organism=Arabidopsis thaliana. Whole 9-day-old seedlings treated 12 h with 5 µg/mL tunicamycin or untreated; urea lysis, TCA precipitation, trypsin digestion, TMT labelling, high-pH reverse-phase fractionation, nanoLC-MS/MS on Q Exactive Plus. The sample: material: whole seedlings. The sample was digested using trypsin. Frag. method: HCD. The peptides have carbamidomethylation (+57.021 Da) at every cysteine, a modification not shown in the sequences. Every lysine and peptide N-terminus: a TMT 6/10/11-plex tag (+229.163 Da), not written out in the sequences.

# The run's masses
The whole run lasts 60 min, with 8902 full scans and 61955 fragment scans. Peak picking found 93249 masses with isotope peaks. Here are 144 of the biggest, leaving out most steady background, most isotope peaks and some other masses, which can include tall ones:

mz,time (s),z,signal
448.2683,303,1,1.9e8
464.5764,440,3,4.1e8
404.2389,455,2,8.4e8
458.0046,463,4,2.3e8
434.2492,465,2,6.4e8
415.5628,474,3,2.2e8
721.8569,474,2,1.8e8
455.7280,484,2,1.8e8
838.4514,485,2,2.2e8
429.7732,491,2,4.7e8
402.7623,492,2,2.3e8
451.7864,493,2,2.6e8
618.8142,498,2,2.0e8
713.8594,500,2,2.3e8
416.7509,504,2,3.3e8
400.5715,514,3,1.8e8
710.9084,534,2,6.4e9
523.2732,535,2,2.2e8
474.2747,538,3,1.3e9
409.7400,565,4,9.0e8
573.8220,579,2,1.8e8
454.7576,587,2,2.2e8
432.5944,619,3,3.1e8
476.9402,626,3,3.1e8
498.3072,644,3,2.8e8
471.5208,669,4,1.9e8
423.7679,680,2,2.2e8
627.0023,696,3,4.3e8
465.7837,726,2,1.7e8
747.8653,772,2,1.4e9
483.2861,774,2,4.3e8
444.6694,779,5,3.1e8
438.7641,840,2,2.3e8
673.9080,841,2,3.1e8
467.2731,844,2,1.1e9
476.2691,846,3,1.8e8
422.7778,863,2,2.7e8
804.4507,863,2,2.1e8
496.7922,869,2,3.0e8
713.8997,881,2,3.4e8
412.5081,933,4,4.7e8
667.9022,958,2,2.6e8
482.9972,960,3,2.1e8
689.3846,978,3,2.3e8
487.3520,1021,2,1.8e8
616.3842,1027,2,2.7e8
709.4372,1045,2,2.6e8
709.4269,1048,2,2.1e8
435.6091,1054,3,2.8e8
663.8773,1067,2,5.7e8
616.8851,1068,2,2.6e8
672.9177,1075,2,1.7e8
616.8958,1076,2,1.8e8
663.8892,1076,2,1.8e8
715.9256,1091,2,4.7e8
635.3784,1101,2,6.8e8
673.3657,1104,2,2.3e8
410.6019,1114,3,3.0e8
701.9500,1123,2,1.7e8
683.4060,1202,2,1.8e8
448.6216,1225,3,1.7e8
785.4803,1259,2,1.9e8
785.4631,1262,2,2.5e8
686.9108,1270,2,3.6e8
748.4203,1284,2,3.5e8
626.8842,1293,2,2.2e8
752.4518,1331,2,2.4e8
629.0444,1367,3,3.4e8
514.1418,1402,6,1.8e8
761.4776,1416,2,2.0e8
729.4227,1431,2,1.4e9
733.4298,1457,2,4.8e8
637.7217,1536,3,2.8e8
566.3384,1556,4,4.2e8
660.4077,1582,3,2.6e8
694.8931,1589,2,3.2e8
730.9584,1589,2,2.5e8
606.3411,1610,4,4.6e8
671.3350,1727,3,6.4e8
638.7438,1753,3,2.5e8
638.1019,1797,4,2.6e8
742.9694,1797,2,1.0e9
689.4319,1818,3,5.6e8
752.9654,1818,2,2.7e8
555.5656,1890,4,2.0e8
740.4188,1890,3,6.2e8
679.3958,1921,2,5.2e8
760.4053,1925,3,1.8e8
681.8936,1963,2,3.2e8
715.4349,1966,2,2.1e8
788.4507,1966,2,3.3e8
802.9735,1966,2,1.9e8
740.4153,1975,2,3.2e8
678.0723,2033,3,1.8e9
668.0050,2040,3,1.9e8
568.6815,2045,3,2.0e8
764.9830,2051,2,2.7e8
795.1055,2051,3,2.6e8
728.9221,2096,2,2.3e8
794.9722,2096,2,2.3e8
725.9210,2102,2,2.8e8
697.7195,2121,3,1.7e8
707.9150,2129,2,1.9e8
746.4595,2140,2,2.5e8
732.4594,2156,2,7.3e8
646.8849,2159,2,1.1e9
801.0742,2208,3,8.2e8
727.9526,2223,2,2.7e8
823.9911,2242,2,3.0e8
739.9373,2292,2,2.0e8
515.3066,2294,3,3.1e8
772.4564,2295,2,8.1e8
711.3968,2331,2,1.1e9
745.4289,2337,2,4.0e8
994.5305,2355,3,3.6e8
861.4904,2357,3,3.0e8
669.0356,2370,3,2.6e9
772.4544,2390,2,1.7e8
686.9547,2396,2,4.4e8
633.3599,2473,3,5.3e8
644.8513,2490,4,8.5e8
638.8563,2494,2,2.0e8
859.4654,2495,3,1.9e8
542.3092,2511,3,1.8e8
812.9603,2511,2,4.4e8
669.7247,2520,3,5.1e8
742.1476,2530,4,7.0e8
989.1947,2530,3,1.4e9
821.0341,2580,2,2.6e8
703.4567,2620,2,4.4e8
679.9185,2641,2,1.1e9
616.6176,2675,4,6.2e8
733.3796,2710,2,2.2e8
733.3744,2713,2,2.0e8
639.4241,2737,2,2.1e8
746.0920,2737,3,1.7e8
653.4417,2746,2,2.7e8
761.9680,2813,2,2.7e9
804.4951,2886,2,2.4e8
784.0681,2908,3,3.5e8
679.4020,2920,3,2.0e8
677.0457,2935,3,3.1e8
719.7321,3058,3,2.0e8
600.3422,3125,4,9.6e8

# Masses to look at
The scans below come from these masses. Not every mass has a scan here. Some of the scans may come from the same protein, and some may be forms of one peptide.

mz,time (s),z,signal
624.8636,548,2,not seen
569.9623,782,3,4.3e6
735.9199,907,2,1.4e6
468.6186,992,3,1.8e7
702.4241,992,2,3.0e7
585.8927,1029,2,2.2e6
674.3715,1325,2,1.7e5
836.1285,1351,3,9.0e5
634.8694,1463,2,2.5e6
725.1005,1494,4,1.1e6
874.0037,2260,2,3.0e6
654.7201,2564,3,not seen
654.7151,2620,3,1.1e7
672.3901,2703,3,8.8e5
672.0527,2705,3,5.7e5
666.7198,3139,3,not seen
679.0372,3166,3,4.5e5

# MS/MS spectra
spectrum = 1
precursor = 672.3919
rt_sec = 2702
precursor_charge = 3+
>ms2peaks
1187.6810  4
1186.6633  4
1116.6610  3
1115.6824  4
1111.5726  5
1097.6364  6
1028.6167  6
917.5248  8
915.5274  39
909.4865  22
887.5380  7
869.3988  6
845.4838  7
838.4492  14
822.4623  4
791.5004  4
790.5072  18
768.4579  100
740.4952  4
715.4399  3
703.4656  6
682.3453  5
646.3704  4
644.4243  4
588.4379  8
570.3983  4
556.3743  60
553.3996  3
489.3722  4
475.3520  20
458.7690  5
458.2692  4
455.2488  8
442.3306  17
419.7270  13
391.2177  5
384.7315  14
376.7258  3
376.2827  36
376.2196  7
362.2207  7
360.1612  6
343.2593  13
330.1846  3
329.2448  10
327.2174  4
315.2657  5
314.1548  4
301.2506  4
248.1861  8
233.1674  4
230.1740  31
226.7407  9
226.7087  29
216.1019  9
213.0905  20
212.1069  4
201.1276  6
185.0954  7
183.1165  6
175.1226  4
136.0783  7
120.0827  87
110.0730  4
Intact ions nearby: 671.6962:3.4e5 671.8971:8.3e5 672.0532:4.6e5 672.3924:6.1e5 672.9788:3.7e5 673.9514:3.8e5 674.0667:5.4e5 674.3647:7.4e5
Peptide candidates:
#1 M(+15.99)ASFVGAMAISDLVK isolated at M+1 (confidence 0.99)
Protein: T-complex protein 1 subunit beta (CCT2, Q940P8)
Fragment assignments:
120.0827	imm. F
230.1740	intact tag
376.2827	y1
475.3520	y2
588.4379	y3
703.4656	y4
790.5072	y5
791.5004	y5 iso1
838.4492	b6
845.4838	b7-CH4SO
909.4865	b7
1111.5726	b9

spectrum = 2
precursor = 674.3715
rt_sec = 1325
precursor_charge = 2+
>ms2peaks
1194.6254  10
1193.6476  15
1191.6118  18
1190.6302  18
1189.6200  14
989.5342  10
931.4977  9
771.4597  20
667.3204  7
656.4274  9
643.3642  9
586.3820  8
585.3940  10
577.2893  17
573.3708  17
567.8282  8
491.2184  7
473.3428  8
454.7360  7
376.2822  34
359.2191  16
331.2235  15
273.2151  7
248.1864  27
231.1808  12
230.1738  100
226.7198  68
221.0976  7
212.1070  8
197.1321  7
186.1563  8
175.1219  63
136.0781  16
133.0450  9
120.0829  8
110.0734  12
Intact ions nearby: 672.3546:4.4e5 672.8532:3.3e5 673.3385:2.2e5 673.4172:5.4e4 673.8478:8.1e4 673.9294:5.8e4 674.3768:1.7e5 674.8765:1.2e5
Peptide candidates:
#1 ELLADCIER (confidence 0.95)
Protein: Uncharacterized protein T4M14.9 (T4M14.9, Q94HW0)
Fragment assignments:
133.0450	imm. C(cam)
175.1219	y1
230.1738	intact tag
231.1808	intact tag iso1
331.2235	a1
359.2191	b1
577.2893	y4
585.3940	b3
656.4274	b4
771.4597	b5
931.4977	b6
989.5342	y8

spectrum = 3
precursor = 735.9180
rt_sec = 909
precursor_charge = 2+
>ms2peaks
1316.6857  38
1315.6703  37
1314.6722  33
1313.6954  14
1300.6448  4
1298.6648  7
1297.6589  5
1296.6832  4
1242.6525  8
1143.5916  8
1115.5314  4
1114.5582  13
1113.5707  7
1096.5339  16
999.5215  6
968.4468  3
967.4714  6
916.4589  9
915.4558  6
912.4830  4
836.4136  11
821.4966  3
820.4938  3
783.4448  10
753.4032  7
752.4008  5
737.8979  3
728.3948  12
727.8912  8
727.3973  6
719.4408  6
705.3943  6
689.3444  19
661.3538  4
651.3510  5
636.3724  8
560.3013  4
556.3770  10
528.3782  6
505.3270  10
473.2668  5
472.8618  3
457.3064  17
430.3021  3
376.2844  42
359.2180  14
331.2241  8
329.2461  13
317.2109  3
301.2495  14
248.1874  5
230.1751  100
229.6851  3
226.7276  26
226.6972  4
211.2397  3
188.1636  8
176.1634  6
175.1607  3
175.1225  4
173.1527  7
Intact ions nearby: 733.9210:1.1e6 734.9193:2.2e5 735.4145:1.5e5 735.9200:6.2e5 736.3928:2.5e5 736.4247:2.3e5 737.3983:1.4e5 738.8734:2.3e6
Peptide candidates:
#1 VQVYTCDK (confidence 0.99)
Protein: Probable nucleoredoxin 1 (At1g60420, O80763)
Fragment assignments:
230.1751	intact tag
301.2495	a1
329.2461	b1
376.2844	y1
457.3064	b2
528.3782	a3
556.3770	b3
651.3510	y3
719.4408	b4
727.3973	parent-NH3^2
727.8912	parent-NH3^2 iso1
728.3948	parent-NH3^2 iso2
752.4008	y4
820.4938	b5
821.4966	b5 iso1
915.4558	y5

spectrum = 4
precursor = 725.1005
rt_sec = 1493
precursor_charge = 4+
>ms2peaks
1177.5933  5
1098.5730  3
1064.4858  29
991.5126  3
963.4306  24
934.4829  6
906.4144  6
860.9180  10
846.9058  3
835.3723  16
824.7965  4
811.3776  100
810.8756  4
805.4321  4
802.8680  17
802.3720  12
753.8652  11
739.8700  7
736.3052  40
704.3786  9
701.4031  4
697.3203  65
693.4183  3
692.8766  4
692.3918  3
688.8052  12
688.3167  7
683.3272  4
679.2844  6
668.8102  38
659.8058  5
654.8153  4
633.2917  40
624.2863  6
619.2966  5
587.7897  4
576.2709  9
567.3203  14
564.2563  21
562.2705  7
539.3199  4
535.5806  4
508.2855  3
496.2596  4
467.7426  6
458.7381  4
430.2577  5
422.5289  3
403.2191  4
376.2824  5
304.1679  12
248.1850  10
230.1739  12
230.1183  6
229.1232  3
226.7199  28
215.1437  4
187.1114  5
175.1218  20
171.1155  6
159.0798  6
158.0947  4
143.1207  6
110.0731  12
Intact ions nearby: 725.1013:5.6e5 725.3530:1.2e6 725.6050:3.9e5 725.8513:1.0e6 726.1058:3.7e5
Peptide candidates:
#1 AEHHTEGCNAGIDVITGAVGDMEER (confidence 0.99)
Protein: T-complex protein 1 subunit beta (CCT2, Q940P8)
Fragment assignments:
110.0731	imm. H
143.1207	internal GI-CO
158.0947	y1-NH3
159.0798	internal TG
171.1155	internal GI
175.1218	y1
215.1437	internal IT
229.1232	internal ID
230.1183	internal TGA
230.1739	intact tag
304.1679	y2
403.2191	b5^2
422.5289	b9^3
430.2577	b2
458.7381	b6-H2O^2
467.7426	b6^2
496.2596	b7^2
539.3199	a3
564.2563	y4
567.3203	b3
576.2709	b8^2
624.2863	b9-H2O^2
633.2917	b9^2
659.8058	b10-H2O^2
668.8102	b10^2
679.2844	y5
688.3167	b11-H2O^2
688.8052	b11-NH3^2
697.3203	b11^2
704.3786	b4
736.3052	y6
753.8652	b12^2
802.3720	b13-H2O^2
802.8680	b13-NH3^2
805.4321	b5
811.3776	b13^2
835.3723	y7
860.9180	b14^2
906.4144	y8
934.4829	b6
963.4306	y9
991.5126	b7
1064.4858	y10

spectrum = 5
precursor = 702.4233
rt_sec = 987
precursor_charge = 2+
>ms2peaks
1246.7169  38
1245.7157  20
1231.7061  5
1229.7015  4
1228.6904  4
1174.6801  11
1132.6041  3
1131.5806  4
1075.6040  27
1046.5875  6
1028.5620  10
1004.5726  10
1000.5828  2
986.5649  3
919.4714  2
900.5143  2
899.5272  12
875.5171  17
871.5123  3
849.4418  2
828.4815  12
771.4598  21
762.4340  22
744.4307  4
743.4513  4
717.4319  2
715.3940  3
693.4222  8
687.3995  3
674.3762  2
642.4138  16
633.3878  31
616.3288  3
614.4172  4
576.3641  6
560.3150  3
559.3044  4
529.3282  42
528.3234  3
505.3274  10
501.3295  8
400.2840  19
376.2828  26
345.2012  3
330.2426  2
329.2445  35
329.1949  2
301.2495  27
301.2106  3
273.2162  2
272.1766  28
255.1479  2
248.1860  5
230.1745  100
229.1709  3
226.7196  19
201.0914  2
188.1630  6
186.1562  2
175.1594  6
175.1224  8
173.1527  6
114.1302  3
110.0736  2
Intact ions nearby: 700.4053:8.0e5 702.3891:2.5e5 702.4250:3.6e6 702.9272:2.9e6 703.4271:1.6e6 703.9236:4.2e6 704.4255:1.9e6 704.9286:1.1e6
Peptide candidates:
#1 VAEIEGAEK (confidence 0.99)
Protein: T-complex protein 1 subunit beta (CCT2, Q940P8)
Fragment assignments:
201.0914	internal AE
230.1745	intact tag
301.2495	a1
329.2445	b1
330.2426	b1 iso1
376.2828	y1
400.2840	b2
501.3295	a3
505.3274	y2
529.3282	b3
576.3641	y3
614.4172	a4
633.3878	y4
642.4138	b4
693.4222	parent-H2O^2
762.4340	y5
771.4598	b5
828.4815	b6
875.5171	y6
899.5272	b7
1000.5828	a8
1004.5726	y7
1028.5620	b8
1075.6040	y8

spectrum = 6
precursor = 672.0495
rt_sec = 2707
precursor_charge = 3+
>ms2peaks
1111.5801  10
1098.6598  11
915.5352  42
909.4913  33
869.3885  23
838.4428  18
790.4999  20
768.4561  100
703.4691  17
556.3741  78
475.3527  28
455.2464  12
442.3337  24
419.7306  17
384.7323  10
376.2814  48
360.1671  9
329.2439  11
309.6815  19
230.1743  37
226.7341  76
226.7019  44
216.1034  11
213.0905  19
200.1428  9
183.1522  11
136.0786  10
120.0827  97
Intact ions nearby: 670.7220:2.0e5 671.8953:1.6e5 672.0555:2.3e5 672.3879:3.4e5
Peptide candidates:
#1 M(+15.99)ASFVGAMAISDLVK (confidence 0.99)
Protein: T-complex protein 1 subunit beta (CCT2, Q940P8)
Fragment assignments:
120.0827	imm. F
230.1743	intact tag
376.2814	y1
475.3527	y2
703.4691	y4
790.4999	y5
838.4428	b6
909.4913	b7
1111.5801	b9

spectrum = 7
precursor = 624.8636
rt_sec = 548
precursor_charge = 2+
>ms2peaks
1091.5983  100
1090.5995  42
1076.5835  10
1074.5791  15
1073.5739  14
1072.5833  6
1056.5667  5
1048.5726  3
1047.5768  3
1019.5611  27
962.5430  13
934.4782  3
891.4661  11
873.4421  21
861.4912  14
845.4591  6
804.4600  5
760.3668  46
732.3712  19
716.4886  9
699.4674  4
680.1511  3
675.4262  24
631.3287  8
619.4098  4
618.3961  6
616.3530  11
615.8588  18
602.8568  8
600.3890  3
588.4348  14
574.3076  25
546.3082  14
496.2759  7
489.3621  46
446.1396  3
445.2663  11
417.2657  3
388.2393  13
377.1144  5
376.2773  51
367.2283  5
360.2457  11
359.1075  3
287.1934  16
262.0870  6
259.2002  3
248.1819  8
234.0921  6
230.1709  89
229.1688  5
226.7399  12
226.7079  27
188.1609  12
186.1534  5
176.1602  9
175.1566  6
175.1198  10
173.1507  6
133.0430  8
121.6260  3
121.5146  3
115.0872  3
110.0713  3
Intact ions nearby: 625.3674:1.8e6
Peptide candidates:
#1 GTGEGELK (confidence 0.90)
Protein: Linoleate 9S-lipoxygenase 1 (LOX1, Q06327)
Fragment assignments:
230.1709	intact tag
259.2002	a1
287.1934	b1
360.2457	a2
376.2773	y1
388.2393	b2
417.2657	a3
445.2663	b3
489.3621	y2
546.3082	a4
574.3076	b4
600.3890	y3-H2O
615.8588	parent-H2O^2
616.3530	parent-NH3^2
618.3961	y3
619.4098	y3 iso1
631.3287	b5
675.4262	y4
732.3712	a6
760.3668	b6
804.4600	y5
845.4591	a7
861.4912	y6
873.4421	b7
962.5430	y7

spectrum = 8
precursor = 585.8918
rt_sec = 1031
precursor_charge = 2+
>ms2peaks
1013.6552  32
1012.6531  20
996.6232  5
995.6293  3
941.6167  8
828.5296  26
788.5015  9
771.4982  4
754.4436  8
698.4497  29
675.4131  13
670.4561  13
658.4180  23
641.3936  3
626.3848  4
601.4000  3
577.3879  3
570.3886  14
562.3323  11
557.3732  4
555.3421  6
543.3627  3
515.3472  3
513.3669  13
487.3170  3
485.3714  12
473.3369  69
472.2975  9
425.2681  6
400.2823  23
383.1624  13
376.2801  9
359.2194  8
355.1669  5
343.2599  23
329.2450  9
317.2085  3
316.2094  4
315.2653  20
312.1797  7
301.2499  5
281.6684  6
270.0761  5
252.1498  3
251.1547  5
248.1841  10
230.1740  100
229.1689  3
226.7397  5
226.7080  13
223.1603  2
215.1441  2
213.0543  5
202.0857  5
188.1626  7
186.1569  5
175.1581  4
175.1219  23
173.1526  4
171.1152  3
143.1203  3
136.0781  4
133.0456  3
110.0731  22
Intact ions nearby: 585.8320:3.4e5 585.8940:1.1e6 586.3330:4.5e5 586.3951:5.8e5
Peptide candidates:
#1 IGIGQPK (confidence 0.99)
Protein: T-complex protein 1 subunit beta (CCT2, Q940P8)
Fragment assignments:
230.1740	intact tag
315.2653	a1
343.2599	b1
376.2801	y1
400.2823	b2
473.3369	y2
485.3714	a3
513.3669	b3
570.3886	b4
577.3879	parent-NH3^2
601.4000	y3
641.3936	y4-NH3
658.4180	y4
670.4561	a5
698.4497	b5
771.4982	y5
828.5296	y6

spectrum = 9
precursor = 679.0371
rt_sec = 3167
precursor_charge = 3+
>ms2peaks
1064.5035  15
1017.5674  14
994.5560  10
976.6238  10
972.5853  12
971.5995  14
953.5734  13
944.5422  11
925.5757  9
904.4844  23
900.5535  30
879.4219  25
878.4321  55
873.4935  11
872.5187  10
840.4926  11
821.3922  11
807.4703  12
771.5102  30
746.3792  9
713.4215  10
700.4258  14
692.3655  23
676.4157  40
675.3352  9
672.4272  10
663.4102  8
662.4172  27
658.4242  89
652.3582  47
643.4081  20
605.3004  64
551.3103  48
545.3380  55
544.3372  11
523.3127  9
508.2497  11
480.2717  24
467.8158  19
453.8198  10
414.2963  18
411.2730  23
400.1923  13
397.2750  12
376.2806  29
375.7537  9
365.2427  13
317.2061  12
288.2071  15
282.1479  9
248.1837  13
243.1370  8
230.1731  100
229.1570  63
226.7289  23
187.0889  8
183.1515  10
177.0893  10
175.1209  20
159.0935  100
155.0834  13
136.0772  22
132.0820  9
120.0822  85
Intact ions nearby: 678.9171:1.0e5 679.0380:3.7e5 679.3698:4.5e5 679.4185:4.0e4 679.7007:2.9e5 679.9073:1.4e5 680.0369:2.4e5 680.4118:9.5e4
Peptide candidates:
#1 ALMLIEAWGESTSELR (confidence 0.99)
Protein: TOM1-like protein 1 (TOL1, Q9LFL3)
Fragment assignments:
159.0935	imm. W
175.1209	y1
230.1731	intact tag
288.2071	y2
414.2963	b2
545.3380	b3
658.4242	b4
675.3352	y6-NH3
692.3655	y6
771.5102	b5
878.4321	y8
879.4219	y8 iso1
900.5535	b6
953.5734	b7-H2O
971.5995	b7
1064.5035	y9

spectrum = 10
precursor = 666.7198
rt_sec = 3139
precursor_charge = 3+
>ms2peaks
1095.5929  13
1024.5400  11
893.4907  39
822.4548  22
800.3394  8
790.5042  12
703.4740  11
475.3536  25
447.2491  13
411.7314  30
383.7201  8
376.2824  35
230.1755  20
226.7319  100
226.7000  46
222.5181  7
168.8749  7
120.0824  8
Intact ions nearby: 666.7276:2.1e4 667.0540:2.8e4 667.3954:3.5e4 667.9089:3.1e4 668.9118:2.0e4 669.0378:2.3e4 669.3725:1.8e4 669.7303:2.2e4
Against scan 6, this peptide measures about 15.99 Da lighter. Recurring here: scan 6's y1, y2, y4 and y5. Moved by the same mass: that scan's b6 to 822.4548, b7 to 893.4907, b9 to 1095.5929.
Peptide candidates:
#1 MASFVGAMAISDLVK (confidence 0.99)
Protein: T-complex protein 1 subunit beta (CCT2, Q940P8)
Fragment assignments:
120.0824	imm. F
230.1755	intact tag
376.2824	y1
475.3536	y2
703.4740	y4
790.5042	y5
822.4548	b6
893.4907	b7
1024.5400	b8
1095.5929	b9

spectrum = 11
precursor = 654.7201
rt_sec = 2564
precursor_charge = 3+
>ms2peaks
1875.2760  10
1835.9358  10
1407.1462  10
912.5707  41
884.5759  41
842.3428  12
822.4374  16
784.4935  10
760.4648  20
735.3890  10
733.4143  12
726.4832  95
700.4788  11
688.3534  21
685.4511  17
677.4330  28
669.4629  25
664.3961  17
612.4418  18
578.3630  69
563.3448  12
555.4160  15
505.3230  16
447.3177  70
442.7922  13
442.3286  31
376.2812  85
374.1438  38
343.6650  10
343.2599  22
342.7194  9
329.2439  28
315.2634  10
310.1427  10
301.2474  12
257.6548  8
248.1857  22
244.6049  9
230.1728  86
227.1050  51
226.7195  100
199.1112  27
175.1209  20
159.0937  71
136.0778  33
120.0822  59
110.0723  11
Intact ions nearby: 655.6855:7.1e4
Peptide candidates:
#1 VLLGGGWPEM(+15.99)VMAK (confidence 0.99)
Protein: T-complex protein 1 subunit beta (CCT2, Q940P8)
Fragment assignments:
159.0937	imm. W
199.1112	internal PE-CO
227.1050	internal PE
230.1728	intact tag
301.2474	a1
329.2439	b1
374.1438	internal PEM(+15.99)
376.2812	y1
442.3286	b2
447.3177	y2
555.4160	b3
578.3630	y3
612.4418	b4
669.4629	b5
677.4330	y4
726.4832	b6
760.4648	y5-CH4SO
884.5759	a7
912.5707	b7

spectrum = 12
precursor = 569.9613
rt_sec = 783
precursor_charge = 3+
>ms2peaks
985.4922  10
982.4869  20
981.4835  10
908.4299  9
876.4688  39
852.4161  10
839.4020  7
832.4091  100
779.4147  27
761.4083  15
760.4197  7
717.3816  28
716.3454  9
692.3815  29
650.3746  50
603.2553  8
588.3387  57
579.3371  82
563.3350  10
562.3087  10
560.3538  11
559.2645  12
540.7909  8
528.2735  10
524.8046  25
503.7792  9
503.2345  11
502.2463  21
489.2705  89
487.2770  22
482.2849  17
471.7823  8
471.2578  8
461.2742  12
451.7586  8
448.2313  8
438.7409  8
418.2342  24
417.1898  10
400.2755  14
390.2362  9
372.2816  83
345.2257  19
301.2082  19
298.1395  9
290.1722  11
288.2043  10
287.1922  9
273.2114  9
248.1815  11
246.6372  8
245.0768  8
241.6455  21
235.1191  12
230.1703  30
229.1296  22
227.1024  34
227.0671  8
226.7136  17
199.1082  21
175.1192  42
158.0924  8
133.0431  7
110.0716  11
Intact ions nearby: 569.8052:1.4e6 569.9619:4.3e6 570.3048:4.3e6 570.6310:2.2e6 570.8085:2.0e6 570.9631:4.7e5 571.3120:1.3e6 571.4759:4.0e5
Peptide candidates:
#1 GMAVEDPEAPHGLR (confidence 0.90)
Protein: Linoleate 9S-lipoxygenase 1 (LOX1, Q06327)
Fragment assignments:
110.0716	imm. H
158.0924	y1-NH3
175.1192	y1
199.1082	internal PE-CO
227.0671	internal ED-H2O
227.1024	internal PE
230.1703	intact tag
235.1191	internal PH
241.6455	y4^2
245.0768	internal ED
287.1922	b1
288.2043	y2
290.1722	y5^2
298.1395	internal PEA
345.2257	y3
390.2362	a2
418.2342	b2
438.7409	y8^2
461.2742	a3
471.2578	b3-H2O
482.2849	y4
489.2705	b3
562.3087	y5-NH3
579.3371	y5
588.3387	b4
650.3746	y6
717.3816	b5
761.4083	y7-H2O
779.4147	y7
832.4091	b6
876.4688	y8
Looks chimeric with: AVYECLR [z=2] - b2 400.2755, y3 448.2313, b3 563.3350, b4 692.3815, y6 839.4020, b5 852.4161

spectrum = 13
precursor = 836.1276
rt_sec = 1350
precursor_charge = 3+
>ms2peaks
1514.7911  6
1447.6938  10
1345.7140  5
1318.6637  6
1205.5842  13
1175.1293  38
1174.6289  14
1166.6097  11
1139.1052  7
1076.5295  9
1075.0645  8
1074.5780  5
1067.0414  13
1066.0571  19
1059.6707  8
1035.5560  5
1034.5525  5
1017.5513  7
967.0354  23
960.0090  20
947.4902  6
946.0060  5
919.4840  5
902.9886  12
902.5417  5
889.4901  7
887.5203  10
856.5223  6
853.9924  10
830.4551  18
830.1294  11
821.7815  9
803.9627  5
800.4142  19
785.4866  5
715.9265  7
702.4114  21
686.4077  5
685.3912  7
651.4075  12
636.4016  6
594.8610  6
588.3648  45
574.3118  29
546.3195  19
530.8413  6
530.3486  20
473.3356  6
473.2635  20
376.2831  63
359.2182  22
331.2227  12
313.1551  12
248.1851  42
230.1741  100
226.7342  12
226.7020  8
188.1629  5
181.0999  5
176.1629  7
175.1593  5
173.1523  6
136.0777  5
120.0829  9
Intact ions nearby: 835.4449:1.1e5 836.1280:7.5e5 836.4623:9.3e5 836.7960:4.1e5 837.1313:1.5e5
Peptide candidates:
#1 ENTPEFEELEKNPDK (confidence 0.99)
Protein: Linoleate 9S-lipoxygenase 1 (LOX1, Q06327)
Fragment assignments:
120.0829	imm. F
230.1741	intact tag
313.1551	internal NTP
331.2227	a1
359.2182	b1
376.2831	y1
473.2635	b2
530.3486	y5^2
530.8413	y5^2 iso1
546.3195	a3
574.3118	b3
588.3648	y3
594.8610	y6^2
651.4075	y7^2
685.3912	y4-NH3
702.4114	y4
715.9265	y8^2
800.4142	b5
830.1294	parent-H2O^3
830.4551	parent-NH3^3
853.9924	y10^2
902.9886	b11^2
919.4840	a6
947.4902	b6
960.0090	b12^2
967.0354	y12^2
1017.5513	y13^2
1059.6707	y5
1066.0571	b14^2
1074.5780	y14^2
1075.0645	y14^2 iso1
1076.5295	b7
1205.5842	b8
1318.6637	b9
1447.6938	b10

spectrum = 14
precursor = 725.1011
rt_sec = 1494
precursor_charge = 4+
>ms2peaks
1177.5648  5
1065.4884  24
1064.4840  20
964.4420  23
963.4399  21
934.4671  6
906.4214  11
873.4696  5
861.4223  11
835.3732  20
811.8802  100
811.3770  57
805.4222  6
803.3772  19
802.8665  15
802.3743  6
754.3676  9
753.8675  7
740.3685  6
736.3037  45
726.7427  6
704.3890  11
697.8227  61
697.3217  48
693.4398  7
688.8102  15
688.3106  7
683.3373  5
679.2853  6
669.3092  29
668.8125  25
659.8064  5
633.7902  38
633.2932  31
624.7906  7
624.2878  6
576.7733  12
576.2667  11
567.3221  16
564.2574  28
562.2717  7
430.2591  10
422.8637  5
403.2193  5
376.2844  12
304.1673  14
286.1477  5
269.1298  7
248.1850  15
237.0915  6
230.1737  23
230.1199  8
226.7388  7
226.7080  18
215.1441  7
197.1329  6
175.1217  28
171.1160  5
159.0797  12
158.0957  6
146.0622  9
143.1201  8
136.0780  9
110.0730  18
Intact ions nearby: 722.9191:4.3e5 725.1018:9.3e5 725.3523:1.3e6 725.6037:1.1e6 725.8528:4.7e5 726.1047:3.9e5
The same precursor as scan 4 and at about the same time. Shared peaks include that scan's y2, y4, y5, y6, y7, y8, y9 and y10.
Peptide candidates:
#1 AEHHTEGCNAGIDVITGAVGDMEER (confidence 0.99)
Protein: T-complex protein 1 subunit beta (CCT2, Q940P8)
Fragment assignments:
110.0730	imm. H
143.1201	internal GI-CO
158.0957	y1-NH3
159.0797	internal TG
171.1160	internal GI
175.1217	y1
197.1329	internal IT-H2O
215.1441	internal IT
230.1199	internal TGA
230.1737	intact tag
286.1477	internal GID
304.1673	y2
403.2193	b5^2
430.2591	b2
564.2574	y4
567.3221	b3
576.2667	b8^2
576.7733	b8^2 iso1
624.2878	b9-H2O^2
624.7906	b9-NH3^2
633.2932	b9^2
633.7902	b9^2 iso1
659.8064	b10-H2O^2
668.8125	b10^2
669.3092	b10^2 iso1
679.2853	y5
688.3106	b11-H2O^2
688.8102	b11-NH3^2
697.3217	b11^2
697.8227	b11^2 iso1
704.3890	b4
736.3037	y6
740.3685	b20^3
753.8675	b12^2
754.3676	b12^2 iso1
802.3743	b13-H2O^2
802.8665	b13-NH3^2
803.3772	b13-NH3^2 iso1
805.4222	b5
811.3770	b13^2
811.8802	b13^2 iso1
835.3732	y7
906.4214	y8
934.4671	b6
963.4399	y9
964.4420	y9 iso1
1064.4840	y10
1065.4884	y10 iso1
1177.5648	y11

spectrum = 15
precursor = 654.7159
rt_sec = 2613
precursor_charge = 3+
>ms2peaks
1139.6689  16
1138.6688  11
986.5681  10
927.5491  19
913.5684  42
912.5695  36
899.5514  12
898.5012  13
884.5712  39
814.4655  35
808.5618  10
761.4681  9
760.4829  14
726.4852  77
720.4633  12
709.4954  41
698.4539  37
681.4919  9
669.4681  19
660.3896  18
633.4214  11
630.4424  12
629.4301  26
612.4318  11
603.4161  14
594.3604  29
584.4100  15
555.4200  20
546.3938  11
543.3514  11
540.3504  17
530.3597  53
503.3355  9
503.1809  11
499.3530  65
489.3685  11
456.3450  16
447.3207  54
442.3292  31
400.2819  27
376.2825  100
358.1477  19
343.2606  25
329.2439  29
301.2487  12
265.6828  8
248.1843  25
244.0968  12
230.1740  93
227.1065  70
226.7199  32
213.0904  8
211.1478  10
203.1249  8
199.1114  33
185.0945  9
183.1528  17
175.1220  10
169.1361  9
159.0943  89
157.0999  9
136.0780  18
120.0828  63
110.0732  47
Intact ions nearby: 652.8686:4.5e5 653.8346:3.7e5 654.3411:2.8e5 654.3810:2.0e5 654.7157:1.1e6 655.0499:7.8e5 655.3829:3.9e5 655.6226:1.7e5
The same precursor as scan 11. A modification may sit on another residue here, which would move the fragments between the two sites. Shared peaks include that scan's b1, b2, b3, b5, b6, b7, y1 and y2.
Peptide candidates:
#1 VLLGGGWPEMVM(+15.99)AK (confidence 0.90)
#2 VLLGGGWPEM(+15.99)VMAK (confidence 0.05)
Same sequence; the site is what is uncertain.
Protein: T-complex protein 1 subunit beta (CCT2, Q940P8)
Fragment assignments for the leading candidate:
159.0943	imm. W
230.1740	intact tag
301.2487	a1
329.2439	b1
358.1477	internal PEM
376.2825	y1
442.3292	b2
447.3207	y2
530.3597	y3-CH4SO
555.4200	b3
594.3604	y3
629.4301	y4-CH4SO
630.4424	y4-CH4SO iso1
669.4681	b5
726.4852	b6
760.4829	y5-CH4SO
884.5712	a7
912.5695	b7
986.5681	y7-CH4SO
1138.6688	b9

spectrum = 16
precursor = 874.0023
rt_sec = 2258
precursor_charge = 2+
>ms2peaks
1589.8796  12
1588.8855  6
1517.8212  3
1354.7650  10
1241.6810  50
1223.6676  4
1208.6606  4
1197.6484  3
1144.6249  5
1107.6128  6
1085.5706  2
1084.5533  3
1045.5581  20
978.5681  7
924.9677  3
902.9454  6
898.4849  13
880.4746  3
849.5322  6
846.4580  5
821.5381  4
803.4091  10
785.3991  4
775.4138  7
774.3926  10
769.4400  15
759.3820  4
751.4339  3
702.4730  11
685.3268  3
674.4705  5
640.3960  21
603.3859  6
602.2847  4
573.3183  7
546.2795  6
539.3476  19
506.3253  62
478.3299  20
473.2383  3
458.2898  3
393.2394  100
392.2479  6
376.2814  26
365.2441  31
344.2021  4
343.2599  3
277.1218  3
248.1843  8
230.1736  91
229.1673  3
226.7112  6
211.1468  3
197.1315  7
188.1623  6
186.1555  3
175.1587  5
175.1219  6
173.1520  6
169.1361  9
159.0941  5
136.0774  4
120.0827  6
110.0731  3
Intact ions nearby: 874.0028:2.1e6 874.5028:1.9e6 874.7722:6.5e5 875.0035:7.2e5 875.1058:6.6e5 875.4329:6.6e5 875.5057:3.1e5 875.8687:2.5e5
Peptide candidates:
#1 YLPVFEETYK (confidence 0.99)
Protein: TOM1-like protein 1 (TOL1, Q9LFL3)
Fragment assignments:
120.0827	imm. F
136.0774	imm. Y
169.1361	internal PV-CO
197.1315	internal PV
211.1468	internal LP
230.1736	intact tag
277.1218	internal FE
344.2021	internal PVF
365.2441	a1
376.2814	y1
393.2394	b1
478.3299	a2
506.3253	b2
539.3476	y2
602.2847	internal PVFEE
603.3859	b3
640.3960	y3
751.4339	y4-H2O
769.4400	y4
880.4746	y5-H2O
898.4849	y5
978.5681	b6
1045.5581	y6
1107.6128	b7
1144.6249	y7
1208.6606	b8
1223.6676	y8-H2O
1241.6810	y8
1354.7650	y9

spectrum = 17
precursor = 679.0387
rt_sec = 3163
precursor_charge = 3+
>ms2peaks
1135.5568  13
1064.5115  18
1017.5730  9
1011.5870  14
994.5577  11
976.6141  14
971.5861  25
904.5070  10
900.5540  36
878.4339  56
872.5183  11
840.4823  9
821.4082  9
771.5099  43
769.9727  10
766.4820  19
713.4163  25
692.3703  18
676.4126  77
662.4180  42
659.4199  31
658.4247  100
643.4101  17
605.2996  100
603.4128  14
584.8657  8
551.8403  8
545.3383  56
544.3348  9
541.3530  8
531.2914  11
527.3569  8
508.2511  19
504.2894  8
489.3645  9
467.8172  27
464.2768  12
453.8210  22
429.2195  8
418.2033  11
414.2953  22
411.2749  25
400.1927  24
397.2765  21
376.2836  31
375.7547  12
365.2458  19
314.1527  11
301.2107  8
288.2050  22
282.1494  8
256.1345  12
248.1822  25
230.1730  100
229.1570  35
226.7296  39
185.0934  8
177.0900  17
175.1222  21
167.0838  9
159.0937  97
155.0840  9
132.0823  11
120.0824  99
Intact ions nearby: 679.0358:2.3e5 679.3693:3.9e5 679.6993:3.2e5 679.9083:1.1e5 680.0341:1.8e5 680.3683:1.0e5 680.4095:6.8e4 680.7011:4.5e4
Same precursor as scan 9 and at about the same time. The peaks in common include scan 9's b5, b6, b7, y1, y2, y6, y8 and y9.
Peptide candidates:
#1 ALMLIEAWGESTSELR (confidence 0.99)
Protein: TOM1-like protein 1 (TOL1, Q9LFL3)
Fragment assignments:
159.0937	imm. W
175.1222	y1
230.1730	intact tag
288.2050	y2
301.2107	b1
414.2953	b2
504.2894	y4
545.3383	b3
658.4247	b4
659.4199	b4 iso1
692.3703	y6
771.5099	b5
821.4082	y7
878.4339	y8
900.5540	b6
971.5861	b7
1064.5115	y9
1135.5568	y10

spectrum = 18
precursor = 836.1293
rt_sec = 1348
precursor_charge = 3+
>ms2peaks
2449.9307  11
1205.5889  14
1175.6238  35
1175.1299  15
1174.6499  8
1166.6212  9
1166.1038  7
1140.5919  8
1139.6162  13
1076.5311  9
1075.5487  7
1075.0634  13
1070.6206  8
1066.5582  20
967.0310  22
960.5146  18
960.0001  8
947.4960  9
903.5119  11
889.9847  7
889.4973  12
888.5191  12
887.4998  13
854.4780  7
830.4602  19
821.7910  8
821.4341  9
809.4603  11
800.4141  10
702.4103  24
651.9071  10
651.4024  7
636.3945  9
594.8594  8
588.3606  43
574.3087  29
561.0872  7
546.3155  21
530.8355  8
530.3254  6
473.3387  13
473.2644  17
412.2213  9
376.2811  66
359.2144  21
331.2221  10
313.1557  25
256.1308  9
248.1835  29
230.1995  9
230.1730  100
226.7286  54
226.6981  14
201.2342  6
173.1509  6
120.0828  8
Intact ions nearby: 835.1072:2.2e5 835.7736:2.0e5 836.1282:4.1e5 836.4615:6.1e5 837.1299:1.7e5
The same precursor as scan 13 and at about the same time. Shared peaks include scan 13's b8, b12^2, y1, y3, y4, y6^2, y7^2 and y12^2.
Peptide candidates:
#1 ENTPEFEELEKNPDK (confidence 0.99)
Protein: Linoleate 9S-lipoxygenase 1 (LOX1, Q06327)
Fragment assignments:
120.0828	imm. F
230.1730	intact tag
313.1557	internal NTP
331.2221	a1
359.2144	b1
376.2811	y1
473.2644	b2
530.3254	y5^2
546.3155	a3
574.3087	b3
588.3606	y3
594.8594	y6^2
651.4024	y7^2
651.9071	y7^2 iso1
702.4103	y4
800.4141	b5
830.4602	parent-NH3^3
947.4960	b6
960.0001	b12^2
967.0310	y12^2
1076.5311	b7
1205.5889	b8

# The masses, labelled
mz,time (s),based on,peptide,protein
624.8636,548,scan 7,GTGEGELK,LOX1
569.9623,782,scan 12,GMAVEDPEAPHGLR,LOX1
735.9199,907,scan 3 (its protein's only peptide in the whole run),VQVYTCDK,At1g60420 (rests on one peptide)
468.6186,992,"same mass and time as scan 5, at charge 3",VAEIEGAEK,CCT2
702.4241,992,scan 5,VAEIEGAEK,CCT2
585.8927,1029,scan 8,IGIGQPK,CCT2
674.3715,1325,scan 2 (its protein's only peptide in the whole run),ELLADCIER,T4M14.9 (rests on one peptide)
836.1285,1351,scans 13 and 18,ENTPEFEELEKNPDK,LOX1
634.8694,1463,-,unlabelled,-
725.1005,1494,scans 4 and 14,AEHHTEGCNAGIDVITGAVGDMEER,CCT2
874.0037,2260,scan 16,YLPVFEETYK,TOL1
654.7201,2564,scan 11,VLLGGGWPEM(+15.99)VMAK,CCT2
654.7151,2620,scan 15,VLLGGGWPEMVM(+15.99)AK (site uncertain),CCT2
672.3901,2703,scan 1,M(+15.99)ASFVGAMAISDLVK isolated at M+1,CCT2
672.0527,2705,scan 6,M(+15.99)ASFVGAMAISDLVK,CCT2
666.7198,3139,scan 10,MASFVGAMAISDLVK,CCT2
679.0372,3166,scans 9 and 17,ALMLIEAWGESTSELR,TOL1

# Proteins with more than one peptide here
- Scans 1, 4, 5, 6, 8, 10, 11, 14 and 15: 5 peptides of T-complex protein 1 subunit beta (CCT2, Q940P8). These scans cover residues 21-35, 219-225, 259-267, 401-414 and 462-486 of its 527 residues.
- Scans 7, 12, 13 and 18: 3 peptides of Linoleate 9S-lipoxygenase 1 (LOX1, Q06327). These scans cover residues 187-194, 610-623 and 739-753 of its 859 residues.
- Scans 9, 16 and 17: 2 peptides of TOM1-like protein 1 (TOL1, Q9LFL3). These scans cover residues 148-173 of its 407 residues.